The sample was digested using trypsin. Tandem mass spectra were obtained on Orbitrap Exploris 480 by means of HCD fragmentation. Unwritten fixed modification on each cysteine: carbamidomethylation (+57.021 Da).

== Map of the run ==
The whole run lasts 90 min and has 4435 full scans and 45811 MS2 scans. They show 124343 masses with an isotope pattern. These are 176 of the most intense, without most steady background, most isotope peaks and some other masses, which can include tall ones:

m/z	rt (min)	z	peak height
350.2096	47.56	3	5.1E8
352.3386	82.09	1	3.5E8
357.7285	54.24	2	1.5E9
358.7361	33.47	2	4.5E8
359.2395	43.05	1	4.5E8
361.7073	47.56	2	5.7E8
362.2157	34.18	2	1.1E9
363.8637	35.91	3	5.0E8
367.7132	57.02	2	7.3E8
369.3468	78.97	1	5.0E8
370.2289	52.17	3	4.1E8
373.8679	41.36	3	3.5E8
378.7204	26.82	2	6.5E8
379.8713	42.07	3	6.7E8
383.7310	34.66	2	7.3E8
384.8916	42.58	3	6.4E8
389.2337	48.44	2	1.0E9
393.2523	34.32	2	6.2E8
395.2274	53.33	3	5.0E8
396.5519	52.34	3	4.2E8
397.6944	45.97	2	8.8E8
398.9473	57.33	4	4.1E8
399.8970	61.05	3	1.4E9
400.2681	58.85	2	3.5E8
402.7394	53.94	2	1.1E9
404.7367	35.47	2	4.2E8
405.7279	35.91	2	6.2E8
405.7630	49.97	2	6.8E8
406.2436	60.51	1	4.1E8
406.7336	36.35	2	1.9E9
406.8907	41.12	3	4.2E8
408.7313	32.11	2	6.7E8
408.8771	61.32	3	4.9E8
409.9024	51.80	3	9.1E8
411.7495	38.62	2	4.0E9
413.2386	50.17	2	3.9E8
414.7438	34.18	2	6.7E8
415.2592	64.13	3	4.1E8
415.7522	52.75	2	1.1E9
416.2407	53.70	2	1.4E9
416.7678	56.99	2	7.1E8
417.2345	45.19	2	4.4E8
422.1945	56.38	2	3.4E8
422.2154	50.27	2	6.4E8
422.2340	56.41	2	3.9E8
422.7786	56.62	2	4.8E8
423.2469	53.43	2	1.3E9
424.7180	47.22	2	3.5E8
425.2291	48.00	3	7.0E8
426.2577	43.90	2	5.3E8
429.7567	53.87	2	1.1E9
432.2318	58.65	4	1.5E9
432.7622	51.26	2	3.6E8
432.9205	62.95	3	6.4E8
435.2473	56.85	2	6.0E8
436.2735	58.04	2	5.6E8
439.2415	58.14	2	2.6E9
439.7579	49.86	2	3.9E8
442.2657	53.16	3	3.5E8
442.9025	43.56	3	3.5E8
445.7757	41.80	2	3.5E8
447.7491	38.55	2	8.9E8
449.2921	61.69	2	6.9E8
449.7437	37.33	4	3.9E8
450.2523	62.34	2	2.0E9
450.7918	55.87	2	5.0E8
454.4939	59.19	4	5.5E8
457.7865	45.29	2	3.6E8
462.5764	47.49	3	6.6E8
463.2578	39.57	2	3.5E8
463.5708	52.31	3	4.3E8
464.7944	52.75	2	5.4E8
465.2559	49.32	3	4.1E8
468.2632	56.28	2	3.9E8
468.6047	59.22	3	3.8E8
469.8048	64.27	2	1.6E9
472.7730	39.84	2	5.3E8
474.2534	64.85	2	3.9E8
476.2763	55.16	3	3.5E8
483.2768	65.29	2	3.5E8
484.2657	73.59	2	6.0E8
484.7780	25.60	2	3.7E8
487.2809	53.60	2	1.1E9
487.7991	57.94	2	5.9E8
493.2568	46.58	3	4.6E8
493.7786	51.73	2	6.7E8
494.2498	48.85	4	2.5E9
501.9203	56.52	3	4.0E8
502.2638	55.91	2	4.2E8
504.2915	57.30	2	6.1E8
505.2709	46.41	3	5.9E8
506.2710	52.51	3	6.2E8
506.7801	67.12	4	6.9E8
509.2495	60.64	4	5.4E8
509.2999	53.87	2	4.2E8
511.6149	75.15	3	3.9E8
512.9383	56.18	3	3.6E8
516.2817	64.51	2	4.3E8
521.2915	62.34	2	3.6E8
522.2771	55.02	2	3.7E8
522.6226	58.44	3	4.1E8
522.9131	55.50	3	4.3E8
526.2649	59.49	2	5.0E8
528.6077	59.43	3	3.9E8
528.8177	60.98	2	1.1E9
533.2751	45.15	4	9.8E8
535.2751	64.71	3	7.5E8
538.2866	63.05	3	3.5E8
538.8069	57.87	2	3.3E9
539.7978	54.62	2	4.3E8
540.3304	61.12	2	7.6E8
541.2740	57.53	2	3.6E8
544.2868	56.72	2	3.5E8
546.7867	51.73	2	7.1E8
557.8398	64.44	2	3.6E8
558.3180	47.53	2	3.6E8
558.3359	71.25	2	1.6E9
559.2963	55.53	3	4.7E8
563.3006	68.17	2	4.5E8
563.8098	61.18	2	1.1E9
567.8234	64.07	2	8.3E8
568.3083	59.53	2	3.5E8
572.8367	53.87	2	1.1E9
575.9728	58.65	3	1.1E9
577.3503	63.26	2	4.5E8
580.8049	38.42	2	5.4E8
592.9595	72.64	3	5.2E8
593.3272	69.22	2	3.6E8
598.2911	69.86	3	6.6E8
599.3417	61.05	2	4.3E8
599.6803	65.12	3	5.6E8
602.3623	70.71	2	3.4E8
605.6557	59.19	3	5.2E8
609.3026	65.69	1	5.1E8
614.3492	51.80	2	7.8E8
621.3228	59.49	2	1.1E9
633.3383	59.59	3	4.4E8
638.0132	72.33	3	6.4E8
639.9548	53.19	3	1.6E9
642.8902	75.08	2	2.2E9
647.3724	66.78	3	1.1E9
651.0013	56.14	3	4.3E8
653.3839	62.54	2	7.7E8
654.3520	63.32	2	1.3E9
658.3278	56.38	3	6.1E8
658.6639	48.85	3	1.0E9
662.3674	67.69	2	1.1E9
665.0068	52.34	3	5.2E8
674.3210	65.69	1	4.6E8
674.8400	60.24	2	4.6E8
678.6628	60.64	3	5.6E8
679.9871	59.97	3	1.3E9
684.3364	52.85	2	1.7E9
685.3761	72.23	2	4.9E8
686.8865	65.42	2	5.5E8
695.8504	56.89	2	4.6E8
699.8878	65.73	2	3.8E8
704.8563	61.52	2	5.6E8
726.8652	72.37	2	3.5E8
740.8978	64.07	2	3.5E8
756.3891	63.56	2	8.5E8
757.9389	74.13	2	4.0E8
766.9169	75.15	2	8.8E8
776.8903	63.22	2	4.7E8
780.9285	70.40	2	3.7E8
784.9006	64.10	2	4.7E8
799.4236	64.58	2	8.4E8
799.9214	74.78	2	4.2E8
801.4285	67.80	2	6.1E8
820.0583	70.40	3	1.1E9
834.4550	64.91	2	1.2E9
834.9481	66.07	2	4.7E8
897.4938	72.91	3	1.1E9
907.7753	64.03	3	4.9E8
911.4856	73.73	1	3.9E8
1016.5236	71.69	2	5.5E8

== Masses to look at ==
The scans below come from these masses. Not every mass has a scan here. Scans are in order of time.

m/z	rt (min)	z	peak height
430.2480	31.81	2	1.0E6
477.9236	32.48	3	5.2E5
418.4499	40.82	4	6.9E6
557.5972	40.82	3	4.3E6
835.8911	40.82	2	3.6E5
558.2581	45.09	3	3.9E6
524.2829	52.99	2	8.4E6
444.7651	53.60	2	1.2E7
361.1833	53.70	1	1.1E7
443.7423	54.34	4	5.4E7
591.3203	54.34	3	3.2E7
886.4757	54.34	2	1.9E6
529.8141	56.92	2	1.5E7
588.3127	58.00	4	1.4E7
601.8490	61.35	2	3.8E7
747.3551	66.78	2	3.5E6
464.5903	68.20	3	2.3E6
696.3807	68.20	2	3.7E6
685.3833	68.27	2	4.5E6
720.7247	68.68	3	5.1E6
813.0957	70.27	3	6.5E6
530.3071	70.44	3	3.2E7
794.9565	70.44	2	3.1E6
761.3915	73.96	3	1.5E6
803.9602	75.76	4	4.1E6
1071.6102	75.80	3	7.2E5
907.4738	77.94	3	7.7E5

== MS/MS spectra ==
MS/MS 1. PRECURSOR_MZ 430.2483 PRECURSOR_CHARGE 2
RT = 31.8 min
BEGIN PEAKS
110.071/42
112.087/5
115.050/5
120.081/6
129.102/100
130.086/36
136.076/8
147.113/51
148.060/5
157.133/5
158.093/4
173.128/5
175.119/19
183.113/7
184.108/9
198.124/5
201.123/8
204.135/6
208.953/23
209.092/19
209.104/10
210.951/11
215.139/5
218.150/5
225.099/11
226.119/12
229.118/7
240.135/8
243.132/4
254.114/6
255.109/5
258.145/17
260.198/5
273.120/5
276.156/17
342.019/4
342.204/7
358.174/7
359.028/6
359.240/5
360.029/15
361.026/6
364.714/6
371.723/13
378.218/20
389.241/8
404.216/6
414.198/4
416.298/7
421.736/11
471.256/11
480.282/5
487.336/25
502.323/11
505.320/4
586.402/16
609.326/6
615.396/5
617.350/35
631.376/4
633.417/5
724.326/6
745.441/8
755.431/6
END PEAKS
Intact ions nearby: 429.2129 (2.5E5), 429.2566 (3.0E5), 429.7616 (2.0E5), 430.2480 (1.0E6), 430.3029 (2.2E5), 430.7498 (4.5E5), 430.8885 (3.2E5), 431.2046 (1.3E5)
Peak assignments: 147.113: y1 +K, 276.156: y2 +E, 389.241: y3 +L, 502.323: y4 +I, 617.350: y5 +D, 358.174: b3 +KND, 471.256: b4 +I, 129.102: y1-H2O, 130.086: y1-NH3, 258.145: y2-H2O, 226.119: b2-NH3, 421.736: precursor-NH3^2, 342.204: int(DIL)
Match: KNDILEK [98%]

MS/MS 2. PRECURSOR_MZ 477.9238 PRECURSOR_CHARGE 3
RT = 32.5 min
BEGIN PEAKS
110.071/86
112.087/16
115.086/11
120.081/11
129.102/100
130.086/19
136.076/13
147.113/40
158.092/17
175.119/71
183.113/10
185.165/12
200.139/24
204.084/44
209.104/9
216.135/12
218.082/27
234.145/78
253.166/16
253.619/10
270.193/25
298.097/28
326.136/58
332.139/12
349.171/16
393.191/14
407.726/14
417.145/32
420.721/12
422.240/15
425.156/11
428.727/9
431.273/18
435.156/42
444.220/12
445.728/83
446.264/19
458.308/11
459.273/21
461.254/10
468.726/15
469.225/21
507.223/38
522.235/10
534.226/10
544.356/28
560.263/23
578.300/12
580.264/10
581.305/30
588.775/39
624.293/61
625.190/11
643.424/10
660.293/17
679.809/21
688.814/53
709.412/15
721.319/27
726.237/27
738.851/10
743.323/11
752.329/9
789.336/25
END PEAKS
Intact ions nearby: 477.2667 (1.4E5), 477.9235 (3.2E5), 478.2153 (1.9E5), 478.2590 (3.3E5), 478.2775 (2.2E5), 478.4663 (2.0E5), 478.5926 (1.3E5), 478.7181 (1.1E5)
Peak assignments: 175.119: y1 +R, 431.273: y3 +QK, 544.356: y4 +I, 643.424: y5 +V, 158.092: b3^2 +RGT, 444.220: b4 +E, 660.293: b6 +SE, 789.336: b7 +E, 112.087: imm R-NH3
Match: RGTESEEVIQKR [90%]

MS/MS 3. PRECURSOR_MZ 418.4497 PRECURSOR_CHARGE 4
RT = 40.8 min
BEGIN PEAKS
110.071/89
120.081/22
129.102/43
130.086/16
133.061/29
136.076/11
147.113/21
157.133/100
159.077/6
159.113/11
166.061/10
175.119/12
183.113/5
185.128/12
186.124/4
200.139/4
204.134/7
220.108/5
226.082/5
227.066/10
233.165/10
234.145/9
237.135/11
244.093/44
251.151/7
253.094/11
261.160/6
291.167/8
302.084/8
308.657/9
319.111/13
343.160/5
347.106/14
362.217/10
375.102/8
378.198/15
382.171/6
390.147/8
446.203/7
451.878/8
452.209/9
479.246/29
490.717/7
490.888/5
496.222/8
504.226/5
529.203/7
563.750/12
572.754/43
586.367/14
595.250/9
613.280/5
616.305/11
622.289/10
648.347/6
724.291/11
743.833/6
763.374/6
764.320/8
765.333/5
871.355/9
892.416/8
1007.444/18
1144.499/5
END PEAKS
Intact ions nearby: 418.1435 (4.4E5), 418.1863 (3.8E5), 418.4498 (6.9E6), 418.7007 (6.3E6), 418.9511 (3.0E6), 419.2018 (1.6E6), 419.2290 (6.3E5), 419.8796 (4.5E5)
Peak assignments: 147.113: y1 +K, 234.145: y2 +S, 291.167: y3 +G, 378.198: y4 +S, 479.246: y5 +T, 616.305: y6 +H, 308.657: y6^2, 763.374: y7 +F, 892.416: y8 +E, 1007.444: y9 +D, 504.226: y9^2, 1144.499: y10 +H, 572.754: y10^2, 382.171: y10^3, 622.289: y11^2 +V, 743.833: y13^2 +DQ, 496.222: y13^3, 185.128: b2 +AI, 129.102: y1-H2O, 130.086: y1-NH3, 563.750: y10-H2O^2, 613.280: y11-H2O^2, 157.133: a2, 237.135: int(VH), 244.093: int(DQ), 253.094: int(HD), 343.160: int(DQV), 529.203: int(HDEF), 110.071: imm H, 120.081: imm F
Match: AIDQVHDEFHTSGSK [99%]

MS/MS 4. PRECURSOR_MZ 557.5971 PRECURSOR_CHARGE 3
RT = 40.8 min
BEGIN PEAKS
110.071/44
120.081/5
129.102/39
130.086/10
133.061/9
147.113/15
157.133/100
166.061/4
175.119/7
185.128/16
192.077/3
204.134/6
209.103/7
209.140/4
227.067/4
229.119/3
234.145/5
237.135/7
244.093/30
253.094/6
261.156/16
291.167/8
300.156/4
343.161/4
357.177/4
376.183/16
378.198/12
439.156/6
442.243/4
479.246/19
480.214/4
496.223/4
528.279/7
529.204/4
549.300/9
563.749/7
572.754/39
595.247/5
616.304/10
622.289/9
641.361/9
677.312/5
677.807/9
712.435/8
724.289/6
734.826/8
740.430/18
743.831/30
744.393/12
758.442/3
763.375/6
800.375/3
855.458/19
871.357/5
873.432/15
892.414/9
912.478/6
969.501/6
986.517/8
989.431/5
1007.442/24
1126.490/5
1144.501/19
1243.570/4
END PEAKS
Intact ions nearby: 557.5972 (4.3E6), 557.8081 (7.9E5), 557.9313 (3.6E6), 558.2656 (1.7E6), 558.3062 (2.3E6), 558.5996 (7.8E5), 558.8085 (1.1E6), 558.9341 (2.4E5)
The same neutral mass as scan 3, at another charge and at about the same time. Recurring here: that scan's y7, y8, y9, y10, y10^2, y11^2, y13^2 and y13^3.
Peak assignments: 147.113: y1 +K, 234.145: y2 +S, 291.167: y3 +G, 378.198: y4 +S, 479.246: y5 +T, 616.304: y6 +H, 763.375: y7 +F, 892.414: y8 +E, 1007.442: y9 +D, 1144.501: y10 +H, 572.754: y10^2, 1243.570: y11 +V, 622.289: y11^2, 743.831: y13^2 +DQ, 496.223: y13^3, 800.375: y14^2 +I, 185.128: b2 +AI, 300.156: b3 +D, 129.102: y1-H2O, 130.086: y1-NH3, 989.431: y9-H2O, 1126.490: y10-H2O, 563.749: y10-H2O^2, 677.312: y12-H2O^2, 677.807: y12-NH3^2, 734.826: y13-H2O^2, 157.133: a2, 209.140: int(VH-CO), 229.119: int(ID), 237.135: int(VH), 244.093: int(DQ), 253.094: int(HD), 343.161: int(DQV), 357.177: int(IDQ), 529.204: int(HDEF), 110.071: imm H, 120.081: imm F
Match: AIDQVHDEFHTSGSK [99%]

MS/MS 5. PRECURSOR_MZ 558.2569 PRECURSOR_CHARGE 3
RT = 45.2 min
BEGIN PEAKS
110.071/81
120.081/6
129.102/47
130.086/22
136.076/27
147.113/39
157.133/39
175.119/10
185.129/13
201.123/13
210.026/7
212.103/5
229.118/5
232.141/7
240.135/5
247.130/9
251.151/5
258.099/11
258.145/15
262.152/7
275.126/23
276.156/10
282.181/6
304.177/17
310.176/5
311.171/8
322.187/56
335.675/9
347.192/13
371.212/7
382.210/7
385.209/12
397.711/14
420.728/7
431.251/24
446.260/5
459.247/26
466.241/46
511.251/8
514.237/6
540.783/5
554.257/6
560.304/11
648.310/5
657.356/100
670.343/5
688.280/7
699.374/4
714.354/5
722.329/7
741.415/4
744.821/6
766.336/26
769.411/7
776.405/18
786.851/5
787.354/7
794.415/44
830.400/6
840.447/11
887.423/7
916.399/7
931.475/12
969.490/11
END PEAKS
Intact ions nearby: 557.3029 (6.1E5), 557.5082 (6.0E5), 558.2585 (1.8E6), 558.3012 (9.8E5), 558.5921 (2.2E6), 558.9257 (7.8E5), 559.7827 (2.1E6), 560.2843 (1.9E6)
Peak assignments: 175.119: y1 +R, 262.152: y2 +S, 554.257: y4 +YE, 766.336: y6 +PD, 688.280: y11^2, 744.821: y12^2 +L, 185.129: b2 +AL, 157.133: a2, 110.071: imm H, 136.076: imm Y
Match: ALLEDNNHPDYESR [90%]

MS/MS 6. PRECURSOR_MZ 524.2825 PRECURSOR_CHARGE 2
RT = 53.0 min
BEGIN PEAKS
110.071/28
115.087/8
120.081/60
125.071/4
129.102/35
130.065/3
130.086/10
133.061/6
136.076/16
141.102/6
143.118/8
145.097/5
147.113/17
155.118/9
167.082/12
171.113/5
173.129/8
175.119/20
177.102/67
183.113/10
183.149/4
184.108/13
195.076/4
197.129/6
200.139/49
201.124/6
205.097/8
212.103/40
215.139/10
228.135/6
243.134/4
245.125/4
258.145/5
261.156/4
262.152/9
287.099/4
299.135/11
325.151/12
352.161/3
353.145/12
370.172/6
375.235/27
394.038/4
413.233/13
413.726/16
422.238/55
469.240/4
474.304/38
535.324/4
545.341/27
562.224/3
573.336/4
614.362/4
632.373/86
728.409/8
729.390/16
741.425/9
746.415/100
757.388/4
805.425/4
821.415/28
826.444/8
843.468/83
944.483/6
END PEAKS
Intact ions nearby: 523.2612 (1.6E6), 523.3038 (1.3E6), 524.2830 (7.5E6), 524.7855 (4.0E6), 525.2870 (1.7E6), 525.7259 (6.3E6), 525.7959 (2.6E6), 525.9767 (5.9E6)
Peak assignments: 175.119: y1 +R, 262.152: y2 +S, 375.235: y3 +L, 474.304: y4 +V, 545.341: y5 +A, 632.373: y6 +S, 746.415: y7 +N, 843.468: y8 +P, 422.238: y8^2, 205.097: b2 +GF, 245.125: y2-NH3, 614.362: y6-H2O, 728.409: y7-H2O, 729.390: y7-NH3, 826.444: y8-NH3, 413.233: y8-H2O^2, 413.726: y8-NH3^2, 177.102: a2, 143.118: int(AV-CO), 171.113: int(AV), 173.129: int(LS-CO), 183.113: int(LS-H2O), 184.108: int(PN-CO), 201.124: int(LS), 212.103: int(PN), 258.145: int(SAV), 299.135: int(PNS), 370.172: int(PNSA), 469.240: int(PNSAV), 120.081: imm F
Match: GFPNSAVLSR [99%]

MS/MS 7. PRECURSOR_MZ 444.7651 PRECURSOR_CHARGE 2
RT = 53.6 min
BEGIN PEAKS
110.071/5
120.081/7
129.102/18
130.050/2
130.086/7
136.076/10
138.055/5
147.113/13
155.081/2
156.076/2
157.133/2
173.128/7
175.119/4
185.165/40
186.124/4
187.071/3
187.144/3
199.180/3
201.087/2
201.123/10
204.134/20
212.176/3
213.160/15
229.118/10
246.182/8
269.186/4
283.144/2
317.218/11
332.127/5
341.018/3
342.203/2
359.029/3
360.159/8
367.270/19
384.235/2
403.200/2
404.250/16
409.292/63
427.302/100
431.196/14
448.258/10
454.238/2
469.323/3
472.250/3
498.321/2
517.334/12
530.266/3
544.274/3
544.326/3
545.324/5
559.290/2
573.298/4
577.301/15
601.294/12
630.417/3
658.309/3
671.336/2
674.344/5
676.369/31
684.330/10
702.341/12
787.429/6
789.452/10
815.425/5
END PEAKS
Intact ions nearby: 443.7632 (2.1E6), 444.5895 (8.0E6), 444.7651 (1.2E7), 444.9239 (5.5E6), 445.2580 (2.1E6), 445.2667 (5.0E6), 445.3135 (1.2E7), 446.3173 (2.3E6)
Peak assignments: 147.113: y1 +K, 246.182: y2 +V, 317.218: y3 +A, 448.258: y4 +M, 577.301: y5 +E, 676.369: y6 +V, 789.452: y7 +L, 213.160: b2 +VL, 129.102: y1-H2O, 130.086: y1-NH3, 559.290: y5-H2O, 185.165: a2, 332.127: int(EMA), 342.203: int(LVE), 360.159: int(VEM), 431.196: int(VEMA)
Match: VLVEMAVK [99%]
Probably co-isolated: ERVSETLISIGK, charge 3, m/z 444.59; its peaks: 204.134: y2, 404.250: y4, 472.250: b4, 517.334: y5, 601.294: b5, 630.417: y6, 702.341: b6, 815.425: b7

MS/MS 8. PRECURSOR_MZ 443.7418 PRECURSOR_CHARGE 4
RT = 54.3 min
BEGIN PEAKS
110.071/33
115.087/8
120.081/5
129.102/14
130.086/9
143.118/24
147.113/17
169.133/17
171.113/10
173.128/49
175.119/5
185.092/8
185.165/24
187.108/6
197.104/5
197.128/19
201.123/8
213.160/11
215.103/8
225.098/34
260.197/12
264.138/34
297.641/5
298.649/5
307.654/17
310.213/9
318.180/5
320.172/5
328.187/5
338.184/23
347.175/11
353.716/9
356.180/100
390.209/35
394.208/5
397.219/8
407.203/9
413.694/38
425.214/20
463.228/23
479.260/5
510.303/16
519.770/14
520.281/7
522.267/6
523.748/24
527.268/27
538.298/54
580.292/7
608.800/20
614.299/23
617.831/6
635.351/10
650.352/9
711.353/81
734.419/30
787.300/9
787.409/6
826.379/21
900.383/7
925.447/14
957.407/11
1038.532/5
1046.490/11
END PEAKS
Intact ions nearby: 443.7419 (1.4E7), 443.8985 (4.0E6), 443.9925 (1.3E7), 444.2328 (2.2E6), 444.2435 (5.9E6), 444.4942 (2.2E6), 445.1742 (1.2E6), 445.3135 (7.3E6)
Peak assignments: 175.119: y1 +R, 390.209: y4 +GTG, 527.268: y5 +H, 264.138: y5^2, 614.299: y6 +S, 307.654: y6^2, 711.353: y7 +P, 356.180: y7^2, 826.379: y8 +D, 413.694: y8^2, 925.447: y9 +V, 463.228: y9^2, 1038.532: y10 +I, 519.770: y10^2, 617.831: y12^2 +PV, 201.123: b2 +SL, 425.214: b4 +SH, 538.298: b5 +L, 635.351: b6 +P, 318.180: b6^2, 734.419: b7 +V, 298.649: y6-H2O^2, 347.175: y7-H2O^2, 407.203: b4-H2O, 173.128: a2, 397.219: a4, 510.303: a5, 169.133: int(PV-CO), 185.092: int(PS), 185.165: int(VI-CO), 187.108: int(VD-CO), 197.104: int(SH-CO), 197.128: int(PV), 213.160: int(VI), 215.103: int(VD), 225.098: int(SH), 310.213: int(LPV), 320.172: int(LSH-H2O), 328.187: int(IVD), 338.184: int(LSH), 110.071: imm H
Match: SLSHLPVIVDPSHGTGR [98%]

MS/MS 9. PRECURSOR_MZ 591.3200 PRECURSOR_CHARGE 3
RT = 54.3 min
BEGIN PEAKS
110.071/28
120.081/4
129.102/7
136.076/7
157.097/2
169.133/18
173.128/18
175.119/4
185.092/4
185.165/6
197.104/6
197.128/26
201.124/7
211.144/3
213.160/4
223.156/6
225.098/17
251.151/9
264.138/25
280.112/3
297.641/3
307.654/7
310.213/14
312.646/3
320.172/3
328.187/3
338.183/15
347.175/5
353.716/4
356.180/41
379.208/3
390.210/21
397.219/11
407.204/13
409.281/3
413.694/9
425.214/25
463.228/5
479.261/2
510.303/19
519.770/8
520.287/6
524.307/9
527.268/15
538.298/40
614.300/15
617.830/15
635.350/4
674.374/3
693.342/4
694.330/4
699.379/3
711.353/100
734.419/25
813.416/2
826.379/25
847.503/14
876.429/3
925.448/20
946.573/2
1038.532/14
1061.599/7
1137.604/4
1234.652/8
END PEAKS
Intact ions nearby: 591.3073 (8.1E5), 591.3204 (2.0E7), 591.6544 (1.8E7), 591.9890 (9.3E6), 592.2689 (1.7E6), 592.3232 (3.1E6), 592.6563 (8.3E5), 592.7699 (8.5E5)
The same neutral mass as scan 8, at another charge and at about the same time. Shared peaks include scan 8's y7^2, y8, y8^2, y9, y9^2, y10, y10^2 and y12^2.
Peak assignments: 175.119: y1 +R, 390.210: y4 +GTG, 527.268: y5 +H, 264.138: y5^2, 614.300: y6 +S, 307.654: y6^2, 711.353: y7 +P, 356.180: y7^2, 826.379: y8 +D, 413.694: y8^2, 925.448: y9 +V, 463.228: y9^2, 1038.532: y10 +I, 519.770: y10^2, 1137.604: y11 +V, 1234.652: y12 +P, 617.830: y12^2, 674.374: y13^2 +L, 201.124: b2 +SL, 425.214: b4 +SH, 538.298: b5 +L, 635.350: b6 +P, 734.419: b7 +V, 847.503: b8 +I, 946.573: b9 +V, 1061.599: b10 +D, 693.342: y7-H2O, 694.330: y7-NH3, 347.175: y7-H2O^2, 407.204: b4-H2O, 520.287: b5-H2O, 173.128: a2, 397.219: a4, 510.303: a5, 157.097: int(PS-CO), 169.133: int(PV-CO), 185.092: int(PS), 185.165: int(VI-CO), 197.104: int(SH-CO), 197.128: int(PV), 211.144: int(LP), 213.160: int(VI), 223.156: int(HL-CO), 225.098: int(SH), 251.151: int(HL), 310.213: int(LPV), 320.172: int(LSH-H2O), 328.187: int(IVD), 338.183: int(LSH), 409.281: int(PVIV), 524.307: int(PVIVD), 110.071: imm H
Match: SLSHLPVIVDPSHGTGR [98%]

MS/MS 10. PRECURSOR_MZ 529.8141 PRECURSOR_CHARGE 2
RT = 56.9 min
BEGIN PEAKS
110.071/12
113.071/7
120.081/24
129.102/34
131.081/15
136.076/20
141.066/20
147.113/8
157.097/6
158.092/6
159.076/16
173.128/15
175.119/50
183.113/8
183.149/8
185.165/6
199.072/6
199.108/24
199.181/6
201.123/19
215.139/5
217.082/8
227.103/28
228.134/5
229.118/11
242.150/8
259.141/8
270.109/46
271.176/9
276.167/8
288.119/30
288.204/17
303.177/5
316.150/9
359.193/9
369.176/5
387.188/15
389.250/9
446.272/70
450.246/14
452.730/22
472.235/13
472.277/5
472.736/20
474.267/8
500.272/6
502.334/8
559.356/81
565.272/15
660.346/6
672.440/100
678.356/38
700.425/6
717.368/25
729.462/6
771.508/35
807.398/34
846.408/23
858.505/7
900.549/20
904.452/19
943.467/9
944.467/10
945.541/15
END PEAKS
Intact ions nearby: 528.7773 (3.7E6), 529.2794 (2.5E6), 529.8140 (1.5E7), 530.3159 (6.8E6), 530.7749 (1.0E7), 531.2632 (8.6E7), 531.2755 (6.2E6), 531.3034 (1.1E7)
Peak assignments: 175.119: y1 +R, 276.167: y2 +T, 389.250: y3 +I, 446.272: y4 +G, 559.356: y5 +I, 672.440: y6 +L, 771.508: y7 +V, 900.549: y8 +E, 159.076: b2 +AS, 288.119: b3 +E, 387.188: b4 +V, 500.272: b5 +L, 158.092: y1-NH3, 259.141: y2-NH3, 271.176: y5-H2O^2, 141.066: b2-H2O, 270.109: b3-H2O, 369.176: b4-H2O, 131.081: a2, 359.193: a4, 472.277: a5, 199.072: int(SE-H2O), 201.123: int(EV-CO), 215.139: int(IT), 217.082: int(SE), 229.118: int(EV), 316.150: int(SEV)
Match: ASEVLIGITR [99%]
Probably co-isolated: GVPELDFQR, charge 2, m/z 530.78; its peaks: 157.097: b2, 303.177: y2, 450.246: y3, 565.272: y4, 678.356: y5, 807.398: y6, 904.452: y7

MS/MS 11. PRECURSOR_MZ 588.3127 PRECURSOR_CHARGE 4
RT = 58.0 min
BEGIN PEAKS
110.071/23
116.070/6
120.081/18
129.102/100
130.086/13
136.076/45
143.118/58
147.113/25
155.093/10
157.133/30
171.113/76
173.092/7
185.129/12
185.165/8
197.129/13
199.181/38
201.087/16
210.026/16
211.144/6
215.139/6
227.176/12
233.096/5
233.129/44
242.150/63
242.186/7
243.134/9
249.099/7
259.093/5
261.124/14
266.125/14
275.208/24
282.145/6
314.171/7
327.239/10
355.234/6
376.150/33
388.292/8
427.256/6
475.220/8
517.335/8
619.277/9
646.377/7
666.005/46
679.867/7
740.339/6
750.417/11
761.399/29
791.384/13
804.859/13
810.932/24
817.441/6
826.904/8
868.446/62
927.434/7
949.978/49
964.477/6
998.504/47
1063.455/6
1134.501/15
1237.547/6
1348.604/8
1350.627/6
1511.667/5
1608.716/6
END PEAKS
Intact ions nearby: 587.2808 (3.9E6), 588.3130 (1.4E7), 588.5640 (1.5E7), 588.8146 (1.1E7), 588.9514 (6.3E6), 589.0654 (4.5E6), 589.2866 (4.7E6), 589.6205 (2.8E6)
Peak assignments: 147.113: y1 +K, 275.208: y2 +K, 388.292: y3 +I, 517.335: y4 +E, 646.377: y5 +E, 679.867: y11^2, 761.399: y12^2 +Y, 810.932: y13^2 +V, 868.446: y14^2 +D, 949.978: y15^2 +Y, 998.504: y16^2 +P, 666.005: y16^3, 171.113: b2 +VA, 242.150: b3 +A, 355.234: b4 +L, 129.102: y1-H2O, 130.086: y1-NH3, 143.118: a2, 327.239: a4, 157.133: int(AL-CO), 173.092: int(EA-CO), 185.129: int(AL), 201.087: int(EA), 211.144: int(LP), 215.139: int(LE-CO), 233.129: int(PY-CO), 242.186: int(IK), 243.134: int(LE), 259.093: int(EE), 261.124: int(PY), 314.171: int(EAL), 376.150: int(PYD), 475.220: int(PYDV), 136.076: imm Y
Match: VAALPYDVYNREEALEEIKK [99%]

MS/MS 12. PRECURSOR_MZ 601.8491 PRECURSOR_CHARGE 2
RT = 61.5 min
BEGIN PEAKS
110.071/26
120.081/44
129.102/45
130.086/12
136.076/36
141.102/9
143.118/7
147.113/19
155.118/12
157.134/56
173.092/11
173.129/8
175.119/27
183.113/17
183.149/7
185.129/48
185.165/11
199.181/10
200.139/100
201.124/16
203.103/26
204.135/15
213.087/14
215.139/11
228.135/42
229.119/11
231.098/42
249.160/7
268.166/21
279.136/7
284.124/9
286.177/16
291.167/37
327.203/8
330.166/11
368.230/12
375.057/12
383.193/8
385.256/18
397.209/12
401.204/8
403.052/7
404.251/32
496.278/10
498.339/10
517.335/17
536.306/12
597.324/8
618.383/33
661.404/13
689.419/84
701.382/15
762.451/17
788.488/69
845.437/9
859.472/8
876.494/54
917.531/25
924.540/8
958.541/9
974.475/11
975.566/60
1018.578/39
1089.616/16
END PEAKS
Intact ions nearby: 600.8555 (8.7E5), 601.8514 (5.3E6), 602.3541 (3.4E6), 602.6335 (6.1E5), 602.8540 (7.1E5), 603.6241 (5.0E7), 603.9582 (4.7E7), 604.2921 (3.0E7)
Peak assignments: 147.113: y1 +K, 204.135: y2 +G, 291.167: y3 +S, 404.251: y4 +L, 517.335: y5 +I, 618.383: y6 +T, 689.419: y7 +A, 788.488: y8 +V, 917.531: y9 +E, 1018.578: y10 +T, 1089.616: y11 +A, 185.129: b2 +LA, 286.177: b3 +T, 129.102: y1-H2O, 130.086: y1-NH3, 536.306: y11-H2O^2, 268.166: b3-H2O, 397.209: b4-H2O, 496.278: b5-H2O, 157.134: a2, 330.166: int(TEV), 401.204: int(ATEV)
Match: LATEVATILSGK [90%]

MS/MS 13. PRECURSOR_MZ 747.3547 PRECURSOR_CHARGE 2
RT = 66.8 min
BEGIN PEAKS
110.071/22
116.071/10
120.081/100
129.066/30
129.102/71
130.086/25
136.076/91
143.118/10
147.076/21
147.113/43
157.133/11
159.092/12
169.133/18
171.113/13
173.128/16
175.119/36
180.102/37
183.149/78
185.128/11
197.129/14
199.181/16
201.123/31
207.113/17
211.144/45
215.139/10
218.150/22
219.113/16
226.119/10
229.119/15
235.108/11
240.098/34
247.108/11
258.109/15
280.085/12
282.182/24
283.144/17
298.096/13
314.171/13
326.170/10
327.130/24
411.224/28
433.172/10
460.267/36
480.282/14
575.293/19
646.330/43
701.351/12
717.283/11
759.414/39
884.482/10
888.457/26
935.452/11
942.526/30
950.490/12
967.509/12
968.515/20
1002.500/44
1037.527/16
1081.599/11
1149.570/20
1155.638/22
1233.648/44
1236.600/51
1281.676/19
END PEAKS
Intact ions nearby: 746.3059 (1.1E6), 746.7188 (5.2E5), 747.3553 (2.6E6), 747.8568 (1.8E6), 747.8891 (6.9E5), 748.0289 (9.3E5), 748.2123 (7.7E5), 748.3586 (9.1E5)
Peak assignments: 175.119: y1 +R, 460.267: y3 +WV, 575.293: y4 +D, 646.330: y5 +A, 759.414: y6 +L, 888.457: y7 +E, 1002.500: y8 +N, 1149.570: y9 +F, 1236.600: y10 +S, 258.109: b2 +EQ, 240.098: b2-H2O, 327.130: b3-H2O, 717.283: b6-H2O, 314.171: int(ELA), 120.081: imm F, 159.092: imm W
Match: EQSFNELADWVR [99%]

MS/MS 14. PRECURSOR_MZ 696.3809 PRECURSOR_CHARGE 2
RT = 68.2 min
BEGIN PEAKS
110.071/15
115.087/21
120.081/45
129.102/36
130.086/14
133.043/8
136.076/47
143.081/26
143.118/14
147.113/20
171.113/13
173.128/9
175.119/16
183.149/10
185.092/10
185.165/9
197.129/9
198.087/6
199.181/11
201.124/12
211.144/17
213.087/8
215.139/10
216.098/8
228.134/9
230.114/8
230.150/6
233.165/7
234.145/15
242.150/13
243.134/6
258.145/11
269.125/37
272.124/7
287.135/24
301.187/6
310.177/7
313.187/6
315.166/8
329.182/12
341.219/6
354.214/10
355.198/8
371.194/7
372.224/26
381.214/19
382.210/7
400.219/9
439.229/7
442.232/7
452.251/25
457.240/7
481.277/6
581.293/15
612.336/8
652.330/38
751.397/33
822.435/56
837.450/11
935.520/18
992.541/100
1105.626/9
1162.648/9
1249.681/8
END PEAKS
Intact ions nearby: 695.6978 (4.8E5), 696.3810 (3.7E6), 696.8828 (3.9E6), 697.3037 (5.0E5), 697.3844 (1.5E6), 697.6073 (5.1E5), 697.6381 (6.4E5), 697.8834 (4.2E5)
Peak assignments: 147.113: y1 +K, 234.145: y2 +S, 381.214: y3 +F, 452.251: y4 +A, 581.293: y5 +E, 652.330: y6 +A, 751.397: y7 +V, 822.435: y8 +A, 935.520: y9 +L, 992.541: y10 +G, 1105.626: y11 +I, 1162.648: y12 +G, 1249.681: y13 +S, 143.081: b2 +AA, 230.114: b3 +S, 287.135: b4 +G, 400.219: b5 +I, 457.240: b6 +G, 129.102: y1-H2O, 130.086: y1-NH3, 269.125: b4-H2O, 382.210: b5-H2O, 439.229: b6-H2O, 115.087: a2, 372.224: a5, 143.118: int(GI-CO), 171.113: int(GI), 198.087: int(ASG-H2O), 216.098: int(ASG), 228.134: int(GIG), 242.150: int(GLA), 258.145: int(SGI), 272.124: int(AEA), 315.166: int(SGIG), 329.182: int(ASGI), 341.219: int(GIGL), 371.194: int(AVAE), 120.081: imm F
Match: AASGIGLAVAEAFSK [99%]

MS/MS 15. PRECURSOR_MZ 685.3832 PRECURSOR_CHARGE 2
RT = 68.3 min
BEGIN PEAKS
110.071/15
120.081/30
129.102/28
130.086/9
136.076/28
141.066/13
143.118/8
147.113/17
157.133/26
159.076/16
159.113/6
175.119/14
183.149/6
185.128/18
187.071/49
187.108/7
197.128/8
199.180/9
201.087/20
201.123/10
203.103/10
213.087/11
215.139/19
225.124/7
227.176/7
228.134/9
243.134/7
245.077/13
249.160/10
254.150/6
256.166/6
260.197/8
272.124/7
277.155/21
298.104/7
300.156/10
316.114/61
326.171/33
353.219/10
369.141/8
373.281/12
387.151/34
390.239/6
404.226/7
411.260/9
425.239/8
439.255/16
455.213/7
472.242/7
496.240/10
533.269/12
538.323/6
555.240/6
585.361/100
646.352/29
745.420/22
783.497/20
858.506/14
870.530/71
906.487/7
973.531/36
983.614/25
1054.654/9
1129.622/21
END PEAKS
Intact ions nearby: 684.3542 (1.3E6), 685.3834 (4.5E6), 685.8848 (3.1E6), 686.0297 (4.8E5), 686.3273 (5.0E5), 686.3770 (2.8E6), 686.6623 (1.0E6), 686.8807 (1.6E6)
Peak assignments: 147.113: y1 +K, 260.197: y2 +I, 373.281: y3 +L, 585.361: y5 +PD, 783.497: y7 +VV, 870.530: y8 +S, 983.614: y9 +L, 1054.654: y10 +A, 187.071: b2 +AD, 316.114: b3 +E, 387.151: b4 +A, 129.102: y1-H2O, 130.086: y1-NH3, 298.104: b3-H2O, 369.141: b4-H2O, 159.076: a2, 157.133: int(AL-CO), 159.113: int(SV-CO), 185.128: int(AL), 187.108: int(SV), 197.128: int(VP), 199.180: int(LI-CO), 201.087: int(EA), 201.123: int(LS), 213.087: int(PD), 227.176: int(LI), 245.077: int(DE), 326.171: int(PDL), 425.239: int(VPDL), 439.255: int(PDLI)
Match: ADEALSVVPDLIK [99%]
Probably co-isolated: ELGVDLVIEATGR, charge 2, m/z 686.38; its peaks: 175.119: y1, 243.134: b2, 300.156: b3, 404.226: y4, 533.269: y5, 646.352: y6, 745.420: y7, 858.506: y8, 973.531: y9, 1129.622: y11

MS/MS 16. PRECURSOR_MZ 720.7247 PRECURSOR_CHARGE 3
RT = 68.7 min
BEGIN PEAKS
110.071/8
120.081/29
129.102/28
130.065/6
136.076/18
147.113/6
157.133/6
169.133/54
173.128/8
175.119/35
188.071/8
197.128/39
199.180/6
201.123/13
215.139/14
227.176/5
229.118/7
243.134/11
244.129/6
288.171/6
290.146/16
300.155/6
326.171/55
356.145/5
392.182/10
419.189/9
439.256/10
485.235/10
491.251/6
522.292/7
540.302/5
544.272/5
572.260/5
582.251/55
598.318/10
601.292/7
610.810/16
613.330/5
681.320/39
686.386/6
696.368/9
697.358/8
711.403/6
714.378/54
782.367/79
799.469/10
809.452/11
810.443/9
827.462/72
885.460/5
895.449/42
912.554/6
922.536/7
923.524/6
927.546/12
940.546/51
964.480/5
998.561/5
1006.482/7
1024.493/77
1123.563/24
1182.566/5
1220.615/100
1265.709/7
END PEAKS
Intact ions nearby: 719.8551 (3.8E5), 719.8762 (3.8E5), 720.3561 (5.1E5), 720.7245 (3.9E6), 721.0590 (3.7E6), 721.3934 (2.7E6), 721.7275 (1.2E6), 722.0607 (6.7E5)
Peak assignments: 175.119: y1 +R, 290.146: y2 +D, 419.189: y3 +E, 582.251: y4 +Y, 681.320: y5 +V, 782.367: y6 +T, 895.449: y7 +I, 1024.493: y8 +E, 1123.563: y9 +V, 1220.615: y10 +P, 610.810: y10^2, 544.272: b5, 601.292: b6 +G, 714.378: b7 +L, 827.462: b8 +I, 940.546: b9 +I, 1265.709: b12 +PVE, 1006.482: y8-H2O, 696.368: b7-H2O, 697.358: b7-NH3, 809.452: b8-H2O, 922.536: b9-H2O, 923.524: b9-NH3, 686.386: a7, 799.469: a8, 912.554: a9, 169.133: int(PV-CO), 173.128: int(TV-CO), 197.128: int(PV), 199.180: int(LI-CO), 201.123: int(TV), 215.139: int(IT), 227.176: int(LI), 229.118: int(VE), 243.134: int(EI), 244.129: int(KD), 326.171: int(PVE), 392.182: int(VYE), 439.256: int(IPVE), 540.302: int(PVEIT), 136.076: imm Y
Match: TKDQAGLIIPVEITVYEDR [98%]

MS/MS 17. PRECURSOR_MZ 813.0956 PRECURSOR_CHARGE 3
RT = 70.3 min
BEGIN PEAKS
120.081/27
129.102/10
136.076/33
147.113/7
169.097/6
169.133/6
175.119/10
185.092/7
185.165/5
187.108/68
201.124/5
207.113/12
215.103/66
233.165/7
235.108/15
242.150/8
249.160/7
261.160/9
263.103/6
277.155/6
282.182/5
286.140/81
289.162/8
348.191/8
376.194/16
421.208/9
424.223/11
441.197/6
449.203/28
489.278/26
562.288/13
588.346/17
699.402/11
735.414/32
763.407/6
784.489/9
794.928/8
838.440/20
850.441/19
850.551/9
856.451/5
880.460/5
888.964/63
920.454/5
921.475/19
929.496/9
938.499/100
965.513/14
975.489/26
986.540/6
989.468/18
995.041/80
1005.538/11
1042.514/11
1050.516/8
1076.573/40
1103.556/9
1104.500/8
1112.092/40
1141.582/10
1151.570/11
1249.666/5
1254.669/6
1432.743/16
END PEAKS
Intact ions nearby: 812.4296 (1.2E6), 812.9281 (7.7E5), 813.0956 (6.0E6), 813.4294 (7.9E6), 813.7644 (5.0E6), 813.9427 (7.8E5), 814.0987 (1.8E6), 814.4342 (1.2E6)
Peak assignments: 175.119: y1 +R, 289.162: y3 +GG, 376.194: y4 +S, 489.278: y5 +I, 588.346: y6 +V, 735.414: y7 +F, 850.441: y8 +D, 921.475: y9 +A, 1050.516: y10 +E, 1151.570: y11 +T, 1432.743: y14 +PAL, 794.928: y15^2 +R, 838.440: y16^2 +S, 888.964: y17^2 +T, 938.499: y18^2 +V, 995.041: y19^2 +L, 1076.573: y20^2 +Y, 1112.092: y21^2 +A, 215.103: b2 +DV, 286.140: b3 +A, 449.203: b4 +Y, 562.288: b5 +L, 1005.538: b9, 880.460: y17-NH3^2, 929.496: y18-H2O^2, 187.108: a2, 421.208: a4, 169.097: int(PA), 201.124: int(VT), 207.113: int(AY-CO), 235.108: int(AY), 249.160: int(YL-CO), 263.103: int(DF), 277.155: int(YL), 282.182: int(PAL), 348.191: int(AYL), 120.081: imm F, 136.076: imm Y
Match: DVAYLVTSRPALTEADFVISGGR [99%]

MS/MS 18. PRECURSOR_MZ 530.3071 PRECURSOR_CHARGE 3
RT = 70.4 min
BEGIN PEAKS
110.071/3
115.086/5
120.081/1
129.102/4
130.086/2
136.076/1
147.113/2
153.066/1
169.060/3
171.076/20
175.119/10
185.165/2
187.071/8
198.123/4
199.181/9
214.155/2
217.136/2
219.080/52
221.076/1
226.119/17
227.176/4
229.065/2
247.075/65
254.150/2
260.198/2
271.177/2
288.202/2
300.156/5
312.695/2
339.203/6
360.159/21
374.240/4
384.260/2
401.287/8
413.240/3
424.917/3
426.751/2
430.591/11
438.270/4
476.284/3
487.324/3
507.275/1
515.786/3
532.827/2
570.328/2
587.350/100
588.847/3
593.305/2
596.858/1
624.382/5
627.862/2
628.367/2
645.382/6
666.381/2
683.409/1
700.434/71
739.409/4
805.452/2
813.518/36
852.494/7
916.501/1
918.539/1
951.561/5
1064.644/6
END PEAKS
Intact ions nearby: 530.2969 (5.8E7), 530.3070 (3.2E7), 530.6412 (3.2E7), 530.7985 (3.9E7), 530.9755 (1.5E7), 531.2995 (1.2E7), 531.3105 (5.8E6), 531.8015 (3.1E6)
Peak assignments: 147.113: y1 +K, 260.198: y2 +L, 374.240: y3 +N, 487.324: y4 +L, 624.382: y5 +H, 312.695: y5^2, 739.409: y6 +D, 852.494: y7 +I, 426.751: y7^2, 951.561: y8 +V, 476.284: y8^2, 1064.644: y9 +L, 532.827: y9^2, 596.858: y10^2 +Q, 645.382: y11^2 +P, 430.591: y11^3, 187.071: b2 +EG, 300.156: b3 +L, 129.102: y1-H2O, 130.086: y1-NH3, 169.060: b2-H2O, 110.071: imm H
Match: EGLPQLVIDHLNLK [90%]

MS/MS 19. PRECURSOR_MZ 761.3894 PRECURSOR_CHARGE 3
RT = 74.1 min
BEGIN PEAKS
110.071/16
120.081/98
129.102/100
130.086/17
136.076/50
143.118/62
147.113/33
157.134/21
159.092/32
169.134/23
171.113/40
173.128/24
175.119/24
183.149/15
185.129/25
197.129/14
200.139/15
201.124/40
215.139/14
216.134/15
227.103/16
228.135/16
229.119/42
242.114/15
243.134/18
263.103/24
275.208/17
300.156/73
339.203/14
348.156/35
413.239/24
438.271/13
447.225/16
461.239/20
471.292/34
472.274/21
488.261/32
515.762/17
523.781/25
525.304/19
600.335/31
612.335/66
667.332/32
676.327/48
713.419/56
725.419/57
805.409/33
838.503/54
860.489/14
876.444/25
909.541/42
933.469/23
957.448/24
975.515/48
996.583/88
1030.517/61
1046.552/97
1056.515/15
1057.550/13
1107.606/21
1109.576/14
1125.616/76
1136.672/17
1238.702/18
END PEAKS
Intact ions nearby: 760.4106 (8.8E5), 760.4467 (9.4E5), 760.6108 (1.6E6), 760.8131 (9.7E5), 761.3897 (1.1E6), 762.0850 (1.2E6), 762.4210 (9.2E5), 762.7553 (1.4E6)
Peak assignments: 175.119: y1 +R, 676.327: y5, 876.444: y7 +SL, 933.469: y8 +G, 1030.517: y9 +P, 515.762: y9^2, 197.129: b2 +VP, 957.448: b8, 1056.515: b9 +V, 169.134: a2
Match: VPMICLNEVPVPGSLPMCIR [90%]

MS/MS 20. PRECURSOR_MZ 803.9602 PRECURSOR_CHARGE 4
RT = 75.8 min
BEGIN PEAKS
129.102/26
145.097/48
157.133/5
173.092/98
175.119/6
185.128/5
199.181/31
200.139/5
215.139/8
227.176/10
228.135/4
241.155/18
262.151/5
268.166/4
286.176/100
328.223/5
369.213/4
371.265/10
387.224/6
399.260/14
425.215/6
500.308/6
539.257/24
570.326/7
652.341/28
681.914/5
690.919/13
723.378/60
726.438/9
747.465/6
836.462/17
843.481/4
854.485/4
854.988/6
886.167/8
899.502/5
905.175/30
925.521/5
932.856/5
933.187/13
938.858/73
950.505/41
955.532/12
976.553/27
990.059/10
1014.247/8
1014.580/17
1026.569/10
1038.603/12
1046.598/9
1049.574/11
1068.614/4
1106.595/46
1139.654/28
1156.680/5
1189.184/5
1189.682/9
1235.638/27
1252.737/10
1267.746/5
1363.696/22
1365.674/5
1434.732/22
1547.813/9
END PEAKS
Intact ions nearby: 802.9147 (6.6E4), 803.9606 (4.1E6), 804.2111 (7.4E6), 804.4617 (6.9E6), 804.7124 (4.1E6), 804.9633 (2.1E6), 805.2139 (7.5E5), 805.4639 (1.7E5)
Peak assignments: none
Match: no peptide assigned

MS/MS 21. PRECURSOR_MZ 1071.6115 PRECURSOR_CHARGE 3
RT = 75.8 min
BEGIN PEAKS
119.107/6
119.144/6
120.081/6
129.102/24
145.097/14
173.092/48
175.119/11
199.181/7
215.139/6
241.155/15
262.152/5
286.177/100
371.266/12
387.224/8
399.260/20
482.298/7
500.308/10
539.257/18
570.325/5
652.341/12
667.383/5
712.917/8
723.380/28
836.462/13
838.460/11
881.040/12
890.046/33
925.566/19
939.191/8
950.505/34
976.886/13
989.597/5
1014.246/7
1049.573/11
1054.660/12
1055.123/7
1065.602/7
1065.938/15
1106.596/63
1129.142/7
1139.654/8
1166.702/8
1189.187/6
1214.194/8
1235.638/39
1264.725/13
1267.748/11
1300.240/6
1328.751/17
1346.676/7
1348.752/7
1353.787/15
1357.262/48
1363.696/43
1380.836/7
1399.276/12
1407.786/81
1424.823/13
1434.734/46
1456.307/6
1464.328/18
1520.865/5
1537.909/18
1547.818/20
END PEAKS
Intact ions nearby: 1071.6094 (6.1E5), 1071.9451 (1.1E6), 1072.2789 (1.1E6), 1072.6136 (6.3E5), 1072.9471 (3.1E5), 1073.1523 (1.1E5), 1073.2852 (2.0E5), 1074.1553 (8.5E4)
Peak assignments: none
Match: unidentified

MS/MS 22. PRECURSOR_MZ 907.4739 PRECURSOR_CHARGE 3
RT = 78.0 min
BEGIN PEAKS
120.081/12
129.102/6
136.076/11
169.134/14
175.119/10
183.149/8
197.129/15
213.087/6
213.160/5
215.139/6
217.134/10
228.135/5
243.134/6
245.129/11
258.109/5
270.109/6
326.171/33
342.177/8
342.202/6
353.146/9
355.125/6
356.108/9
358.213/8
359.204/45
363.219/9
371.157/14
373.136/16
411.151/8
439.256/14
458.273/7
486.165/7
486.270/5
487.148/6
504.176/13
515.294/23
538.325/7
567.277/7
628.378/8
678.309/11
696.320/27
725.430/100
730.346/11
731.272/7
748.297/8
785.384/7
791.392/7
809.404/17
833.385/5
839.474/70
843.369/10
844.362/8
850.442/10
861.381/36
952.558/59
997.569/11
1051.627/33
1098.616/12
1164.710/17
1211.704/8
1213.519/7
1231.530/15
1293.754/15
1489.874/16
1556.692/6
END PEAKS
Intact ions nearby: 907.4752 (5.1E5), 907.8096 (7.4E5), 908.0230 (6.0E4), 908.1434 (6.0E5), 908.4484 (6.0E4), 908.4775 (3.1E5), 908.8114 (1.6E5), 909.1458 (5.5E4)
Peak assignments: 175.119: y1 +R, 359.204: y3 +PS, 458.273: y4 +V, 515.294: y5 +G, 628.378: y6 +L, 725.430: y7 +P, 363.219: y7^2, 839.474: y8 +N, 952.558: y9 +L, 1051.627: y10 +V, 1164.710: y11 +I, 1293.754: y12 +E, 1489.874: y14 +PV, 258.109: b2 +QE, 373.136: b3 +D, 504.176: b4 +M, 748.297: b6 +PF, 861.381: b7 +L, 1231.530: b11, 1556.692: b14 +PVE, 342.177: y3-NH3, 355.125: b3-H2O, 356.108: b3-NH3, 486.165: b4-H2O, 487.148: b4-NH3, 731.272: b6-NH3, 843.369: b7-H2O, 844.362: b7-NH3, 1213.519: b11-H2O, 833.385: a7, 169.134: int(PV-CO), 197.129: int(PV), 213.087: int(PD), 213.160: int(IV), 215.139: int(EI-CO), 217.134: int(PF-CO), 228.135: int(LN), 243.134: int(EI), 245.129: int(PF), 270.109: int(PDG), 326.171: int(LPD), 342.202: int(VEI), 358.213: int(PFL), 371.157: int(PDGT), 439.256: int(PVEI), 538.325: int(PVEIV), 567.277: int(PDGTPV), 120.081: imm F
Match: QEDMPFLPDGTPVEIVLNPLGVPSR [99%]

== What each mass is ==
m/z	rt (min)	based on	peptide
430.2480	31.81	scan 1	KNDILEK
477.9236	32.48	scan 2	RGTESEEVIQKR
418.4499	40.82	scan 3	AIDQVHDEFHTSGSK
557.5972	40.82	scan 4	AIDQVHDEFHTSGSK
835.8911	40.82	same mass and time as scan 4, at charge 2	AIDQVHDEFHTSGSK
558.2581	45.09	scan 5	ALLEDNNHPDYESR
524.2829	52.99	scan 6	GFPNSAVLSR
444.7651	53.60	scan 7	VLVEMAVK
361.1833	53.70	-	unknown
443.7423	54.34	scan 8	SLSHLPVIVDPSHGTGR
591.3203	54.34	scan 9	SLSHLPVIVDPSHGTGR
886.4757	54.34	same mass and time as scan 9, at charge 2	SLSHLPVIVDPSHGTGR
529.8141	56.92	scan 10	ASEVLIGITR
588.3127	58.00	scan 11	VAALPYDVYNREEALEEIKK
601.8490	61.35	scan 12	LATEVATILSGK
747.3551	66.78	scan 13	EQSFNELADWVR
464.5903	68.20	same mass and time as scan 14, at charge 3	AASGIGLAVAEAFSK
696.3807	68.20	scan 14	AASGIGLAVAEAFSK
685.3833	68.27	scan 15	ADEALSVVPDLIK
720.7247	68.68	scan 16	TKDQAGLIIPVEITVYEDR
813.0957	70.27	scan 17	DVAYLVTSRPALTEADFVISGGR
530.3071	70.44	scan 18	EGLPQLVIDHLNLK
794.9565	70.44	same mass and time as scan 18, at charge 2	EGLPQLVIDHLNLK
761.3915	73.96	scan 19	VPMICLNEVPVPGSLPMCIR
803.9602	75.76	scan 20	unknown
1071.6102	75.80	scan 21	unknown
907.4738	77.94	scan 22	QEDMPFLPDGTPVEIVLNPLGVPSR